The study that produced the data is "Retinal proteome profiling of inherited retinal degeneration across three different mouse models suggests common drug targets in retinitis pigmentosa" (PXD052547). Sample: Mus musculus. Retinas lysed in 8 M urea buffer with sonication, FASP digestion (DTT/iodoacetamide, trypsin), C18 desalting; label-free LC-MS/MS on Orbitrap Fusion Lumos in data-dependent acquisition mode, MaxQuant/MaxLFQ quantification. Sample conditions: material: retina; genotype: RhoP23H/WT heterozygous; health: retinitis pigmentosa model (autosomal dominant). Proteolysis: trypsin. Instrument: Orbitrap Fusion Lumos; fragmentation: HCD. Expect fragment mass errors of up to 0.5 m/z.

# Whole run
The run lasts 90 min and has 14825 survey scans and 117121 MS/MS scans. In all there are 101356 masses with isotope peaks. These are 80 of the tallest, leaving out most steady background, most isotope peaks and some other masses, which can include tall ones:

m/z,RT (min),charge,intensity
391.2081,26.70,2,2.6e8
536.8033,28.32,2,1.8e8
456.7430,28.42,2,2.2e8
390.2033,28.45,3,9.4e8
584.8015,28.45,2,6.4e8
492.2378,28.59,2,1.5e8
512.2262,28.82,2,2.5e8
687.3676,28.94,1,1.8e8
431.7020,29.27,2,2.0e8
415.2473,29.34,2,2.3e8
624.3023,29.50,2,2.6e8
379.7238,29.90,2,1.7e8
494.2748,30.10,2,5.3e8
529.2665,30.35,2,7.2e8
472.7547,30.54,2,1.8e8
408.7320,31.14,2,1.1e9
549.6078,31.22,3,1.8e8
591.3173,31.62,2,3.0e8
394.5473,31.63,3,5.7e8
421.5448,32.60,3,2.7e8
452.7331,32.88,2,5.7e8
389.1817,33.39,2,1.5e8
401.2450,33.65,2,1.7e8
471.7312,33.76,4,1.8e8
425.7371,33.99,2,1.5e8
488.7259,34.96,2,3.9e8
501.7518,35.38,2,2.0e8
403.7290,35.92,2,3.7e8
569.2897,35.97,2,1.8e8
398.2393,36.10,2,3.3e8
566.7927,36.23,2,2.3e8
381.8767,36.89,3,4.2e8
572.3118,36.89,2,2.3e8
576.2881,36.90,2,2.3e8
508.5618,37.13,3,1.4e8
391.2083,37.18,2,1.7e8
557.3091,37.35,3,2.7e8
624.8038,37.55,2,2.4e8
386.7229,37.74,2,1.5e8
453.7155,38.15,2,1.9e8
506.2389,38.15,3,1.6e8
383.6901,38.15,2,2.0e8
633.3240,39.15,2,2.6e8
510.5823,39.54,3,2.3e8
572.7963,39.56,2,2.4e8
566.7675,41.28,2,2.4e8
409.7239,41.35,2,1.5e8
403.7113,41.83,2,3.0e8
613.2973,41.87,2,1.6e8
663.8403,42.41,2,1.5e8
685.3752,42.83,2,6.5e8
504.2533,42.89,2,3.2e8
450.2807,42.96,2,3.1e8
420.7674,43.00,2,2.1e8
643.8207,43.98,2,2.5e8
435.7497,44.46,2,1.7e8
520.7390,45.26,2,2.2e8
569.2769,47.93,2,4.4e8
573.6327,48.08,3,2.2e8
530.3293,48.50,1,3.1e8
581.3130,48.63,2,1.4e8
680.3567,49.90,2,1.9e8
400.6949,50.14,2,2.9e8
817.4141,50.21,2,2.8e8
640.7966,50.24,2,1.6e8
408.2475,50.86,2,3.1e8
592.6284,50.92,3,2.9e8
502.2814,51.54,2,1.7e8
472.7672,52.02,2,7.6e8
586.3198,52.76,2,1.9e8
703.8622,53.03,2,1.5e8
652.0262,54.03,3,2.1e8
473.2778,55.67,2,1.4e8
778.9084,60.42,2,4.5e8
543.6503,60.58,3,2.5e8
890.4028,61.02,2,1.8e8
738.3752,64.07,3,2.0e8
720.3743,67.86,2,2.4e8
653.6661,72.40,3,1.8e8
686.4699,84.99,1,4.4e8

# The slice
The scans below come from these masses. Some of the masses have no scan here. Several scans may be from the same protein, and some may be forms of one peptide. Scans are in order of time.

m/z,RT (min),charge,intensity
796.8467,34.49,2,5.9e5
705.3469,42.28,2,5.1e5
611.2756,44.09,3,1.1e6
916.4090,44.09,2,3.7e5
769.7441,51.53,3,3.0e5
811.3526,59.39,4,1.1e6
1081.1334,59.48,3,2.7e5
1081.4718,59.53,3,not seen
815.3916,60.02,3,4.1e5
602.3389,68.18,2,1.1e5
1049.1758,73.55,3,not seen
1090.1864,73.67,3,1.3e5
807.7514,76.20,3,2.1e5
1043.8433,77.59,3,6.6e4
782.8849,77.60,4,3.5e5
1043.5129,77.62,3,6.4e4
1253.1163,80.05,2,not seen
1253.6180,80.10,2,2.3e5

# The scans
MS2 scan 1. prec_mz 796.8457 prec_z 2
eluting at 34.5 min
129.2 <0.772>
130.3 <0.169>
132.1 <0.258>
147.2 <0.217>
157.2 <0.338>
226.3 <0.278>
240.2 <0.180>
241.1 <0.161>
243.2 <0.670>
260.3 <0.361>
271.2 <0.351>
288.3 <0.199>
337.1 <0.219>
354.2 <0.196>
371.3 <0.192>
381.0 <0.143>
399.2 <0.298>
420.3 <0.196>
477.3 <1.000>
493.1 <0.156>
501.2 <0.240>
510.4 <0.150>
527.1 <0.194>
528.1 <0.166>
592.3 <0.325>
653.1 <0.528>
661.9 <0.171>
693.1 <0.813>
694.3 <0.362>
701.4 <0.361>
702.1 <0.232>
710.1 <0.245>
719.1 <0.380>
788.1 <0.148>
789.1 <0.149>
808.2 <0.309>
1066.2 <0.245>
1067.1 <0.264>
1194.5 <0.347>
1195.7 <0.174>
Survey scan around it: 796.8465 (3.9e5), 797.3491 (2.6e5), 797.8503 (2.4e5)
Fragment assignments:
147.2,y1
260.3,y2
420.3,y3
477.3,y4
592.3,y5
693.1,y6
808.2,y7
1194.5,y10
661.9,y11(2+)
719.1,y12(2+)
157.2,b2
271.2,b3
399.2,b4
527.1,b5
381.0,b4-H2O
510.4,b5-NH3
129.2,a2
243.2,a3
371.3,a4
788.1,p-H2O(2+)
694.3,y6 M+1
1195.7,y10 M+1
Ranking:
#1 GVNQQEEDTN[Deamidated]GC[Carbamidomethyl]LK: confident
Source protein: Alpha-2-macroglobulin-P (A2m, Q6GQT1)

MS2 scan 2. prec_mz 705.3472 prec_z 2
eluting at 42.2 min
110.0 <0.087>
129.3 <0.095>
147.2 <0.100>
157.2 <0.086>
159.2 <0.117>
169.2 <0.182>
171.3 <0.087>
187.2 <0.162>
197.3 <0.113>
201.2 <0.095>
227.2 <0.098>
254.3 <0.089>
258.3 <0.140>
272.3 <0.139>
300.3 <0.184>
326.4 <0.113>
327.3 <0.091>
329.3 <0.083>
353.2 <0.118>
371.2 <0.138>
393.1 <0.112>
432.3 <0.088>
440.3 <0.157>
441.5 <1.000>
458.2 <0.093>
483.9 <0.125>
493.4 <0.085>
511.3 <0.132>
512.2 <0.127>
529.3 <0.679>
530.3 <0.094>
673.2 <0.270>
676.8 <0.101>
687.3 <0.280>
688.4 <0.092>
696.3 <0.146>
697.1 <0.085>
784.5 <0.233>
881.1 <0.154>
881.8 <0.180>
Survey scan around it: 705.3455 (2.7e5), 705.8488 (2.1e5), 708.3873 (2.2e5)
Fragment assignments:
432.3,y3
687.3,y6
784.5,y7
441.5,y8(2+)
159.2,b2
272.3,b3
329.3,b4
458.2,b5
157.2,y1-H2O
254.3,b3-H2O
440.3,b5-H2O
511.3,b6-H2O or y4-H2O
529.3,y4 or b6
696.3,p-H2O(2+)
688.4,y6 M+1
Ranking:
#1 SALGEAPPGTPPC[Carbamidomethyl]R: confident
Source protein: Zinc finger protein 428 (Znf428, Q8C1M2)

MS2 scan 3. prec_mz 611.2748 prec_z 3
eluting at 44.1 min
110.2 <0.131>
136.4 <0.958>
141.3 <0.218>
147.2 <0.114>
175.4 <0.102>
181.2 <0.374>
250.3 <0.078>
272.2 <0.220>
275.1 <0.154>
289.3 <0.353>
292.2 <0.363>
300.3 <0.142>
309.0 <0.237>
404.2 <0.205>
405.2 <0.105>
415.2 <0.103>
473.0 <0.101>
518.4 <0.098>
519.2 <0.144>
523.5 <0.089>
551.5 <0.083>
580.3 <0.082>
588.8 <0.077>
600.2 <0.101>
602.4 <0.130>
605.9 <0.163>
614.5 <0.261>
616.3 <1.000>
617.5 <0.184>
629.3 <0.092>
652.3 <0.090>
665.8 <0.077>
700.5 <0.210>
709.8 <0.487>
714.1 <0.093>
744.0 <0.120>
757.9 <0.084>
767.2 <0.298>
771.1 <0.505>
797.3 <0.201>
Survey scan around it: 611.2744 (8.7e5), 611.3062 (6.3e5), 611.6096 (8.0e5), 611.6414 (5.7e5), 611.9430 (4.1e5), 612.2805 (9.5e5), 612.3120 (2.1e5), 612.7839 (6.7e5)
Fragment assignments:
175.4,y1
289.3,y2
404.2,y3
519.2,y4
616.3,y5
614.5,y10(2+)
771.1,y13(2+)
292.2,b2
551.5,b9(2+)
272.2,y2-NH3
275.1,b2-NH3
110.2,immonium H
617.5,y5 M+1
Ranking:
#1 YQLSIHETEDPN[Deamidated]DNR: confident
Source protein: Sodium/potassium-transporting ATPase subunit alpha-3 (Atp1a3, Q6PIC6)

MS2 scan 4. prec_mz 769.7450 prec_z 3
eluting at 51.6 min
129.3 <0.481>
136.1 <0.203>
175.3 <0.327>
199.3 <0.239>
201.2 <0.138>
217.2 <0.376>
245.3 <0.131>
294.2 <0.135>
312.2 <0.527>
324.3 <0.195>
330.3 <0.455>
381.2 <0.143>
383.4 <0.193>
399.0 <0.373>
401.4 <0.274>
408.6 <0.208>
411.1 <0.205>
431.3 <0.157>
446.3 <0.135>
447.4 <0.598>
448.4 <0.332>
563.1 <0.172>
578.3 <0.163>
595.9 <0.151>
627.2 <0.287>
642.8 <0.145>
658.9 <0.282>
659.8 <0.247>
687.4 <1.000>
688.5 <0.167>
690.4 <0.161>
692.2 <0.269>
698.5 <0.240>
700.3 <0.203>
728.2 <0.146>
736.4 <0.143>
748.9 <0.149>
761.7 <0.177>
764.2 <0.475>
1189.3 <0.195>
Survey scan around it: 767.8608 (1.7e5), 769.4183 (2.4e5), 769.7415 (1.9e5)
Fragment assignments:
175.3,y1
687.4,y6
408.6,y7(2+)
658.9,y11(2+)
578.3,y15(3+)
627.2,y16(3+)
217.2,b2
330.3,b3
324.3,b6(2+)
199.3,b2-H2O
312.2,b3-H2O
401.4,a4
764.2,p-H2O(3+)
136.1,immonium Y
688.5,y6 M+1
Ranking:
#1 ESLVFAQTDKPIYKPGQMVR: probable
Source protein: Alpha-2-macroglobulin-P (A2m, Q6GQT1)

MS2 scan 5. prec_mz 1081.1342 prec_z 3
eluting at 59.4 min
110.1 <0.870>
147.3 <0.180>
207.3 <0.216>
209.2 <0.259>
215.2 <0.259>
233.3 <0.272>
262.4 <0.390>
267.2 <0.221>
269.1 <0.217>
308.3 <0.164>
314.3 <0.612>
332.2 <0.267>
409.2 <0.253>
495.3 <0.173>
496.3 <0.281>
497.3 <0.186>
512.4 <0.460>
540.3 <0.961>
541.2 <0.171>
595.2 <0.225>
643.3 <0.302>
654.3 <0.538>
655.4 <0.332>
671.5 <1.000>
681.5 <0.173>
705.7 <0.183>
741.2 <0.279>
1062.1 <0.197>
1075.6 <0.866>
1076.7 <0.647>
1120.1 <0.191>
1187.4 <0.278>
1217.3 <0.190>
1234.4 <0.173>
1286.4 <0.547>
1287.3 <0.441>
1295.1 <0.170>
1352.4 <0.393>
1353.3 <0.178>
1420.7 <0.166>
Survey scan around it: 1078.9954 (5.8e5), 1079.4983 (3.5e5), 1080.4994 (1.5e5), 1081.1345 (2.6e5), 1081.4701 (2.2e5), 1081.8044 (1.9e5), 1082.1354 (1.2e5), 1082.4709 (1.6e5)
Fragment assignments:
147.3,y1
262.4,y2
409.2,y3
496.3,y4
654.3,y6
741.2,y7
1062.1,y19(2+)
1286.4,y22(2+)
233.3,b2
332.2,b3
540.3,b5
671.5,b6
681.5,b11(2+)
643.3,b16(3+)
1187.4,b20(2+)
215.2,b2-H2O
314.3,b3-H2O
110.1,immonium H
541.2,b5 M+1
Ranking:
#1 MTVAHMWFDNQIHEADTTEDQSGTSFDK: probable
Source protein: Sodium/potassium-transporting ATPase subunit alpha-3 (Atp1a3, Q6PIC6)

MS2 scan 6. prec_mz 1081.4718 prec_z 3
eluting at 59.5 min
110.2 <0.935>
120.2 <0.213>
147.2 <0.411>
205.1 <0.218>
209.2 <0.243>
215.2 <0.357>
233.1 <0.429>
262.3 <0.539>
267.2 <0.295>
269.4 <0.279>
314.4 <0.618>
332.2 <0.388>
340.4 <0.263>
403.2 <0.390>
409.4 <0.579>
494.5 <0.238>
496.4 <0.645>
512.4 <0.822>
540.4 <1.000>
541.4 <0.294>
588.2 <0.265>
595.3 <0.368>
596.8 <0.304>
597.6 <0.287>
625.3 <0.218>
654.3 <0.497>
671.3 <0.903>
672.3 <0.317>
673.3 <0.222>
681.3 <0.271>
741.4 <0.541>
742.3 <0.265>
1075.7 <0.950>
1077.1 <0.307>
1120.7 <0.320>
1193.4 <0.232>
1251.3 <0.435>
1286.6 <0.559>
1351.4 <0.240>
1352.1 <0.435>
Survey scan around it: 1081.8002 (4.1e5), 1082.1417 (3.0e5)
Fragment assignments:
147.2,y1
262.3,y2
409.4,y3
496.4,y4
654.3,y6
741.4,y7
1193.4,y21(2+)
1352.1,y23(2+)
233.1,b2
332.2,b3
403.2,b4
540.4,b5
671.3,b6
681.3,b11(2+)
1251.3,b21(2+)
1120.7,b19-H2O(2+)
205.1,a2 or y3(2+)
110.2,immonium H
120.2,immonium F
541.4,b5 M+1
672.3,b6 M+1
742.3,y7 M+1
Ranking:
#1 MTVAHMWFDNQIHEADTTEDQSGTSFDK at M+1: possible
#2 MTVAHMWFDNQIHEADTTEDQ[Deamidated]SGTSFDK: unlikely
#3 MTVAHMWFDN[Deamidated]QIHEADTTEDQSGTSFDK: unlikely
Source protein: Sodium/potassium-transporting ATPase subunit alpha-3 (Atp1a3, Q6PIC6), if the peptide is right

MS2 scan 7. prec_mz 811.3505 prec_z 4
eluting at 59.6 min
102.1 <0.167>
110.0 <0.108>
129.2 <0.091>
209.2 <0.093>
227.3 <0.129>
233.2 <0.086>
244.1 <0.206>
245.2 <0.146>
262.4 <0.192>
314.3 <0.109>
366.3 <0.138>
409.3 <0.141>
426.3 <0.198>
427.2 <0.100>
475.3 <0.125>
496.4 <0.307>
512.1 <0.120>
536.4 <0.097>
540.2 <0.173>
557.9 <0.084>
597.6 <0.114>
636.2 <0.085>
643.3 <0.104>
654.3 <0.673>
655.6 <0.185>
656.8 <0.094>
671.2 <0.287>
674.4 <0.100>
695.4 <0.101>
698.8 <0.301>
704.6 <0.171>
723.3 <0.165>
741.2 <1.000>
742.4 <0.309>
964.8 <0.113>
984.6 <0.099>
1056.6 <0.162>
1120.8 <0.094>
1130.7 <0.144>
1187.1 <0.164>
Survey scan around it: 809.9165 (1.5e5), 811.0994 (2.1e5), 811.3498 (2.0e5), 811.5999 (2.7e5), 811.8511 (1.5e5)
Fragment assignments:
262.4,y2
409.3,y3
496.4,y4
597.6,y5
654.3,y6
741.2,y7
984.6,y9
233.2,b2
540.2,b5
1187.1,b20(2+)
129.2,y1-H2O
244.1,y2-H2O
636.2,y6-H2O
723.3,y7-H2O
314.3,b3-H2O
643.3,b16(3+) or a6
110.0,immonium H
742.4,y7 M+1
Ranking:
#1 MTVAHMWFDNQIHEADTTEDQSGTSFDK at M+1: possible
#2 MTVAHMWFDN[Deamidated]QIHEADTTEDQSGTSFDK: unlikely
#3 MTVAHMWFDNQ[Deamidated]IHEADTTEDQSGTSFDK: unlikely
Source protein: Sodium/potassium-transporting ATPase subunit alpha-3 (Atp1a3, Q6PIC6)

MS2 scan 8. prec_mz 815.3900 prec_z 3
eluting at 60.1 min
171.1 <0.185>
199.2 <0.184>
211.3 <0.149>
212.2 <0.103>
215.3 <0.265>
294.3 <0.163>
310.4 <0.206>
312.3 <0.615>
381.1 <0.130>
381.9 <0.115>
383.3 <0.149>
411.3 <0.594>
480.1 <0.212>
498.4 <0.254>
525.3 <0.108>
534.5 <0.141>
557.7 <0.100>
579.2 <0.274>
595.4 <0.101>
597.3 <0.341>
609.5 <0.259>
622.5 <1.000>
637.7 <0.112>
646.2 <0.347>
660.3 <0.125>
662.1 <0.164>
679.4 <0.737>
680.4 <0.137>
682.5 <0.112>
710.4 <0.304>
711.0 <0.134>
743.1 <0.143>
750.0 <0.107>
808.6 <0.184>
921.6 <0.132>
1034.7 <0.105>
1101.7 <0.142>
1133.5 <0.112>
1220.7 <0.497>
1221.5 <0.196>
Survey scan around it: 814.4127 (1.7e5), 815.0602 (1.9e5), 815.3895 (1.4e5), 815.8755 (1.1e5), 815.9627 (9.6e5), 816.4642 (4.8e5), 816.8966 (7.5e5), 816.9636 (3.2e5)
Fragment assignments:
662.1,y5
750.0,y12(2+)
Ranking:
#1 ELSSAESQLHDTQELLQEETR at M+1: unlikely
#2 AGSNMLLIGVHGPTTPC[Carbamidomethyl]EEVSM[Oxidation]K: unlikely
Source protein: Myosin-14 (Myh14, Q6URW6), if the peptide is right

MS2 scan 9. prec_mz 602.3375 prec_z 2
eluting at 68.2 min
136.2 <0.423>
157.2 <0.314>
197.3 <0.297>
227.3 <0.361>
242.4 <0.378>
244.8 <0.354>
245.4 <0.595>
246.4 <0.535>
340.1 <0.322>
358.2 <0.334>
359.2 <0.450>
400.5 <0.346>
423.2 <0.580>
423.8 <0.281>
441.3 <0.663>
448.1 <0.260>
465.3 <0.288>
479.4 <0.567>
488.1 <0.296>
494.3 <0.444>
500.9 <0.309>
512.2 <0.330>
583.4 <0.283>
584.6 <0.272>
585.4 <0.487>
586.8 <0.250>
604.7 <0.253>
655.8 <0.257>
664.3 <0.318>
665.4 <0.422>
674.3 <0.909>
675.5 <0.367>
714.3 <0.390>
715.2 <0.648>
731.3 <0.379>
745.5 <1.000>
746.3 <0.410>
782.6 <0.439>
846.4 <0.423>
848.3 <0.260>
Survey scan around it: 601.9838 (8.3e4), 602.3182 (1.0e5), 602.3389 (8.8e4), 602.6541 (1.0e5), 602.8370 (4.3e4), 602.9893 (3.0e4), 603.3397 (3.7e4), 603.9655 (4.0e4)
Fragment assignments:
359.2,y3
674.3,y6
745.5,y7
846.4,y8
423.8,y8(2+)
358.2,b3
340.1,b3-H2O
583.4,b6-H2O
675.5,y6 M+1
746.3,y7 M+1
Ranking:
#1 EDLTAAMLIVK: confident
Source protein: Alpha-2-macroglobulin-P (A2m, Q6GQT1)

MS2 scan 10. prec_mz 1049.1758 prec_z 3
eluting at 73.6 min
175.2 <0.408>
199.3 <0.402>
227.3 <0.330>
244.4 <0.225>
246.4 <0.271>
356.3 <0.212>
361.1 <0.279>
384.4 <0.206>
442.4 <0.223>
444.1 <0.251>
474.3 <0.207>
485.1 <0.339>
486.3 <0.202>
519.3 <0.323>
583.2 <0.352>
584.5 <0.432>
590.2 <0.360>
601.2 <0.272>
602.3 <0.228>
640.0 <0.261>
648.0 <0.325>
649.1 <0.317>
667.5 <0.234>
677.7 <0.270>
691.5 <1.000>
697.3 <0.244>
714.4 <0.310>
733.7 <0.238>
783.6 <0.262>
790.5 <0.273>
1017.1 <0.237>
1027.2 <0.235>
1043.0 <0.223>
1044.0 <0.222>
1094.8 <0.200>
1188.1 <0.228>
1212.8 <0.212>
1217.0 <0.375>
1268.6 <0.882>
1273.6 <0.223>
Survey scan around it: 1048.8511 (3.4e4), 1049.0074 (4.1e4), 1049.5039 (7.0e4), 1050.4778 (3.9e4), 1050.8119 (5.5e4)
Fragment assignments:
175.2,y1
590.2,y4
1268.6,y10
783.6,y13(2+)
356.3,b3
244.4,b4(2+)
601.2,b5
714.4,b6
648.0,b11(2+)
790.5,b14(2+)
199.3,a2
227.3,b2 or y3(2+)
691.5,y5 or y11(2+)
697.3,b6-NH3 or b12(2+)
1043.0,p-H2O(3+)
Ranking:
#1 LLEMNLM[Oxidation]HAPQVADAILGNQMFTHYDR at M+1: probable
Source protein: Clathrin heavy chain 1 (Cltc, Q68FD5)

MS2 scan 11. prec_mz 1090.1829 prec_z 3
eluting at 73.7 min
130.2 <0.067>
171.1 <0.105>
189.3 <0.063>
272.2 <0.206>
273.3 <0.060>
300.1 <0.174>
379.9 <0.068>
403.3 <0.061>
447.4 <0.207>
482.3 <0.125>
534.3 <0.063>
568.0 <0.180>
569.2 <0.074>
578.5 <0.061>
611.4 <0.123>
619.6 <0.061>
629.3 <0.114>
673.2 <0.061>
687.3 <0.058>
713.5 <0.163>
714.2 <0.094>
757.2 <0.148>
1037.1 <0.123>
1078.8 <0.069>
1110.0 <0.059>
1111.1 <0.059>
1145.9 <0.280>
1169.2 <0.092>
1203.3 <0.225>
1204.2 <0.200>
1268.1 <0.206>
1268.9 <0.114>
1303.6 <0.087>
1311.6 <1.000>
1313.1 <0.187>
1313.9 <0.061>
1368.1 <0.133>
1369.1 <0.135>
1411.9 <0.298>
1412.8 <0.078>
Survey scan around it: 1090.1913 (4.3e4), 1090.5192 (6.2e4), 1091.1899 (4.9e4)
Fragment assignments: none
Ranking: unassigned

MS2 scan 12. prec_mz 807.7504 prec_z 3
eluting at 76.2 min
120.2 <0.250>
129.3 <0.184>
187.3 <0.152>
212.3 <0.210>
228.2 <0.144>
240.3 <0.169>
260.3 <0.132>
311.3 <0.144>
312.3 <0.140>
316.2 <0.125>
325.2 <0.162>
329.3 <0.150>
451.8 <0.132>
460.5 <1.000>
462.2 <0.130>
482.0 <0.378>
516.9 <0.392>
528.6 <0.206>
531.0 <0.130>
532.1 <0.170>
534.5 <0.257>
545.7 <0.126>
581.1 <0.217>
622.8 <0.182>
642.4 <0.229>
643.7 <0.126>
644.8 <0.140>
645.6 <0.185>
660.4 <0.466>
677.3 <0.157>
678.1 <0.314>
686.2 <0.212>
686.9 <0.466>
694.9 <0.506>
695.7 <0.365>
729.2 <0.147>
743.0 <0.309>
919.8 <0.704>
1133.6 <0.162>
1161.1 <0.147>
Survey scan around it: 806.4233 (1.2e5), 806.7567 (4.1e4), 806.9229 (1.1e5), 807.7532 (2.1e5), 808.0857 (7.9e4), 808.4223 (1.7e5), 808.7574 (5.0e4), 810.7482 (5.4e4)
Fragment assignments:
260.3,y2
919.8,y8
460.5,y8(2+)
516.9,y9(2+)
1133.6,y10
534.5,b4
316.2,b5(2+)
482.0,b8(2+)
581.1,b10(2+)
129.3,y1-H2O
240.3,b2-H2O
743.0,b13-H2O(2+)
120.2,immonium F
Ranking:
#1 EKEFPFALVVQTLPGTC[Carbamidomethyl]EDLK: confident
Source protein: Alpha-2-macroglobulin-P (A2m, Q6GQT1)

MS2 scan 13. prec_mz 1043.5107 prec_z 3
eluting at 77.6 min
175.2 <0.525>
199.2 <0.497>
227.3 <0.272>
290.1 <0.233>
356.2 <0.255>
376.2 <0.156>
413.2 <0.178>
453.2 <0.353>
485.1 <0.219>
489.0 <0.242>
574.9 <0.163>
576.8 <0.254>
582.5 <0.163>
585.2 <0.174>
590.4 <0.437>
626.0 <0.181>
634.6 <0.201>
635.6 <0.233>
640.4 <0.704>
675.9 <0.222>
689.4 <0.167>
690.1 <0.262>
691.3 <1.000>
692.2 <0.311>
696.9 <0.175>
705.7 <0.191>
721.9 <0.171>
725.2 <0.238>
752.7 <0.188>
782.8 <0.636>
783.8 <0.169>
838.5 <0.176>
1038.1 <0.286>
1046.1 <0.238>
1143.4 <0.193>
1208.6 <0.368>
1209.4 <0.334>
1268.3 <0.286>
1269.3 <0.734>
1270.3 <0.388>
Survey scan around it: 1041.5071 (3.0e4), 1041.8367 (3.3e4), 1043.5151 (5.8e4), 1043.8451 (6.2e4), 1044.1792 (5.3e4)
Fragment assignments:
175.2,y1
290.1,y2
453.2,y3
590.4,y4
691.3,y5
838.5,y6
485.1,y7(2+)
227.3,b2
356.2,b3
689.4,b12(2+)
725.2,b13(2+)
782.8,b14(2+)
199.2,a2
692.2,y5 M+1
Ranking:
#1 LLEMNLMHAPQVADAILGNQMFTHYDR: confident
Source protein: Clathrin heavy chain 1 (Cltc, Q68FD5)

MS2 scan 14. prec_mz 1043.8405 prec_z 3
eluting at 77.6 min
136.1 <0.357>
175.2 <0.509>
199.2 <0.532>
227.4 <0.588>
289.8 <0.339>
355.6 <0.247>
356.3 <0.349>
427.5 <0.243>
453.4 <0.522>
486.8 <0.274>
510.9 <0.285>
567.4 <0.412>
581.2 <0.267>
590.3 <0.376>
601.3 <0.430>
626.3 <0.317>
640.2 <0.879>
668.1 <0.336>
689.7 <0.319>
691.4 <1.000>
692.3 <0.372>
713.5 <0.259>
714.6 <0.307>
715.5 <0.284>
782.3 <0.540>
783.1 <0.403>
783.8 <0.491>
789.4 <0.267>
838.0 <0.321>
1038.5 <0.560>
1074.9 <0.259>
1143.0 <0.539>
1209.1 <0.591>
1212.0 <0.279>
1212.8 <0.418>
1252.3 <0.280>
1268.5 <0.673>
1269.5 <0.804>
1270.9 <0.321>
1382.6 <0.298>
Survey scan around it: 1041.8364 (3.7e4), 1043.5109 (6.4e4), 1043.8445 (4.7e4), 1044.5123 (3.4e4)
Relative to scan 13, this peptide measures about 0.99 Da heavier. Recurring here: that scan's b3, b12(2+), b14(2+), y1, y3, y4 and y5.
Fragment assignments:
175.2,y1
453.4,y3
590.3,y4
691.4,y5
1212.8,y9
1269.5,y10
1382.6,y11
783.8,y13(2+)
1074.9,y19(2+)
1143.0,y20(2+)
356.3,b3
601.3,b5
714.6,b6
640.2,b11(2+)
689.7,b12(2+)
782.3,b14(2+)
1270.9,b23(2+)
1212.0,b22-NH3(2+)
199.2,a2
227.4,b2 or y3(2+)
136.1,immonium Y
692.3,y5 M+1
Ranking:
#1 LLEMNLMHAPQVADAILGN[Deamidated]QMFTHYDR: possible
#2 LLEMNLMHAPQVADAILGNQ[Deamidated]MFTHYDR: unlikely
Source protein: Clathrin heavy chain 1 (Cltc, Q68FD5)

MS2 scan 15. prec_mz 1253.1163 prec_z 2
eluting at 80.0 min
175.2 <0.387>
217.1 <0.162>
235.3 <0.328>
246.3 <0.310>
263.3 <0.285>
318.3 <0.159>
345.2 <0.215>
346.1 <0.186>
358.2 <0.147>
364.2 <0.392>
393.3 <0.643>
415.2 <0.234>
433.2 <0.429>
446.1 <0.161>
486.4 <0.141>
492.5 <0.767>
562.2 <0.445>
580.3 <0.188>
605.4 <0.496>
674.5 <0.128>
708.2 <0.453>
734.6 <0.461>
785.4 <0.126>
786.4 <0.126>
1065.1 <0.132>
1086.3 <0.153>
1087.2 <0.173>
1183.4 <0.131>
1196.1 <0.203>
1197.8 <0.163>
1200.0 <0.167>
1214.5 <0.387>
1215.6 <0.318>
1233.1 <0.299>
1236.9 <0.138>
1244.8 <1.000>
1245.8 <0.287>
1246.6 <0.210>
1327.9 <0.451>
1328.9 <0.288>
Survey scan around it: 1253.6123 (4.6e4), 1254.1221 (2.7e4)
Fragment assignments:
175.2,y1
246.3,y2
393.3,y3
492.5,y4
605.4,y5
734.6,y6
1214.5,y10
1327.9,y11
785.4,y13(2+)
1196.1,y20(2+)
263.3,b2
364.2,b3
580.3,b5
708.2,b6
1197.8,y10-NH3
433.2,b4-H2O
562.2,b5-H2O
235.3,a2
1215.6,y10 M+1
1328.9,y11 M+1
Ranking:
#1 DFTSEQIDEILQNHTEIVFAR: confident
Source protein: Sodium/potassium-transporting ATPase subunit alpha-3 (Atp1a3, Q6PIC6)

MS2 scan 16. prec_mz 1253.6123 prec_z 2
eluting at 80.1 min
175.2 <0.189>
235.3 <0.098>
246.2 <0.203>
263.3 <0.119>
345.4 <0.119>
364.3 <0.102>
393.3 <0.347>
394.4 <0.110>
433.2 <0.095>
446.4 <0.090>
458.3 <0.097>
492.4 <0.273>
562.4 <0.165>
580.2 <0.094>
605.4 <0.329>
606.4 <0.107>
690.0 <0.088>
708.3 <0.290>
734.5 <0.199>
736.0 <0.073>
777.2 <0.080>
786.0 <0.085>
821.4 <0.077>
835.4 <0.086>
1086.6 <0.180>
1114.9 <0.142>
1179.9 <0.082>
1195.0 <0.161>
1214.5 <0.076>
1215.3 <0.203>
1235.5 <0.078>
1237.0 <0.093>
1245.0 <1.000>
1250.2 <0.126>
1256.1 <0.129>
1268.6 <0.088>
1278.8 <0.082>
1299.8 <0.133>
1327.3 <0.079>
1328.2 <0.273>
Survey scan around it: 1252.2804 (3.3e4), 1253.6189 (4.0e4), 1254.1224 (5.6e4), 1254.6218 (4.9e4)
Relative to scan 15, the neutral mass is about 0.99 Da heavier. Recurring here: that scan's b5, b6, y1, y2, y3, y4, y5 and y6.
Fragment assignments:
175.2,y1
246.2,y2
393.3,y3
492.4,y4
605.4,y5
734.5,y6
835.4,y7
1086.6,y9
786.0,y13(2+)
263.3,b2
364.3,b3
580.2,b5
708.3,b6
821.4,b7
777.2,y13-H2O(2+)
433.2,b4-H2O
562.4,b5-H2O
235.3,a2
1245.0,p-H2O(2+)
394.4,y3 M+1
606.4,y5 M+1
Ranking:
#1 DFTSEQIDEILQ[Deamidated]NHTEIVFAR: likely
#2 DFTSEQIDEILQNHTEIVFAR at M+1: unlikely
#3 DFTSEQIDEILQN[Deamidated]HTEIVFAR: unlikely
Source protein: Sodium/potassium-transporting ATPase subunit alpha-3 (Atp1a3, Q6PIC6)

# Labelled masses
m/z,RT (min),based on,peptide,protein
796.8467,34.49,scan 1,GVNQQEEDTN[Deamidated]GC[Carbamidomethyl]LK,A2m
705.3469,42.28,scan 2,SALGEAPPGTPPC[Carbamidomethyl]R,Znf428
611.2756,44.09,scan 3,YQLSIHETEDPN[Deamidated]DNR,Atp1a3
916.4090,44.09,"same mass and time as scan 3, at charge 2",YQLSIHETEDPN[Deamidated]DNR,Atp1a3
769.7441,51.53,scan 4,ESLVFAQTDKPIYKPGQMVR,A2m
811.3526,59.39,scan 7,MTVAHMWFDNQIHEADTTEDQSGTSFDK at M+1 (modification uncertain),Atp1a3
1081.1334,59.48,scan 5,MTVAHMWFDNQIHEADTTEDQSGTSFDK,Atp1a3
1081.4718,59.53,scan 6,MTVAHMWFDNQIHEADTTEDQSGTSFDK at M+1 (uncertain),"Atp1a3, if the peptide is right"
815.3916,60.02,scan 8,ELSSAESQLHDTQELLQEETR at M+1 (only a guess),"Myh14, if the peptide is right"
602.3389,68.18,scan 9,EDLTAAMLIVK,A2m
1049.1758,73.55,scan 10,LLEMNLM[Oxidation]HAPQVADAILGNQMFTHYDR at M+1,Cltc
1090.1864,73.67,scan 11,no label,-
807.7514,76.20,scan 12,EKEFPFALVVQTLPGTC[Carbamidomethyl]EDLK,A2m
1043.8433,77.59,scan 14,LLEMNLMHAPQVADAILGN[Deamidated]QMFTHYDR (site uncertain),Cltc
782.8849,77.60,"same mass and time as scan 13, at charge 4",LLEMNLMHAPQVADAILGNQMFTHYDR,Cltc
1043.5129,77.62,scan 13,LLEMNLMHAPQVADAILGNQMFTHYDR,Cltc
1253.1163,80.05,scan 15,DFTSEQIDEILQNHTEIVFAR,Atp1a3
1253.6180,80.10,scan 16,DFTSEQIDEILQ[Deamidated]NHTEIVFAR (modification uncertain),Atp1a3

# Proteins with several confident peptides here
- Scans 1, 4, 9 and 12: 4 peptides of Alpha-2-macroglobulin-P (A2m, Q6GQT1). These scans cover residues 132-151, 639-652, 1226-1236 and 1336-1356 of its 1474 residues.
- Scans 3, 5, 7, 15 and 16: 3 peptides of Sodium/potassium-transporting ATPase subunit alpha-3 (Atp1a3, Q6PIC6). These scans cover residues 376-403, 478-492 and 662-682 of its 1013 residues. Scan 6 may belong here too.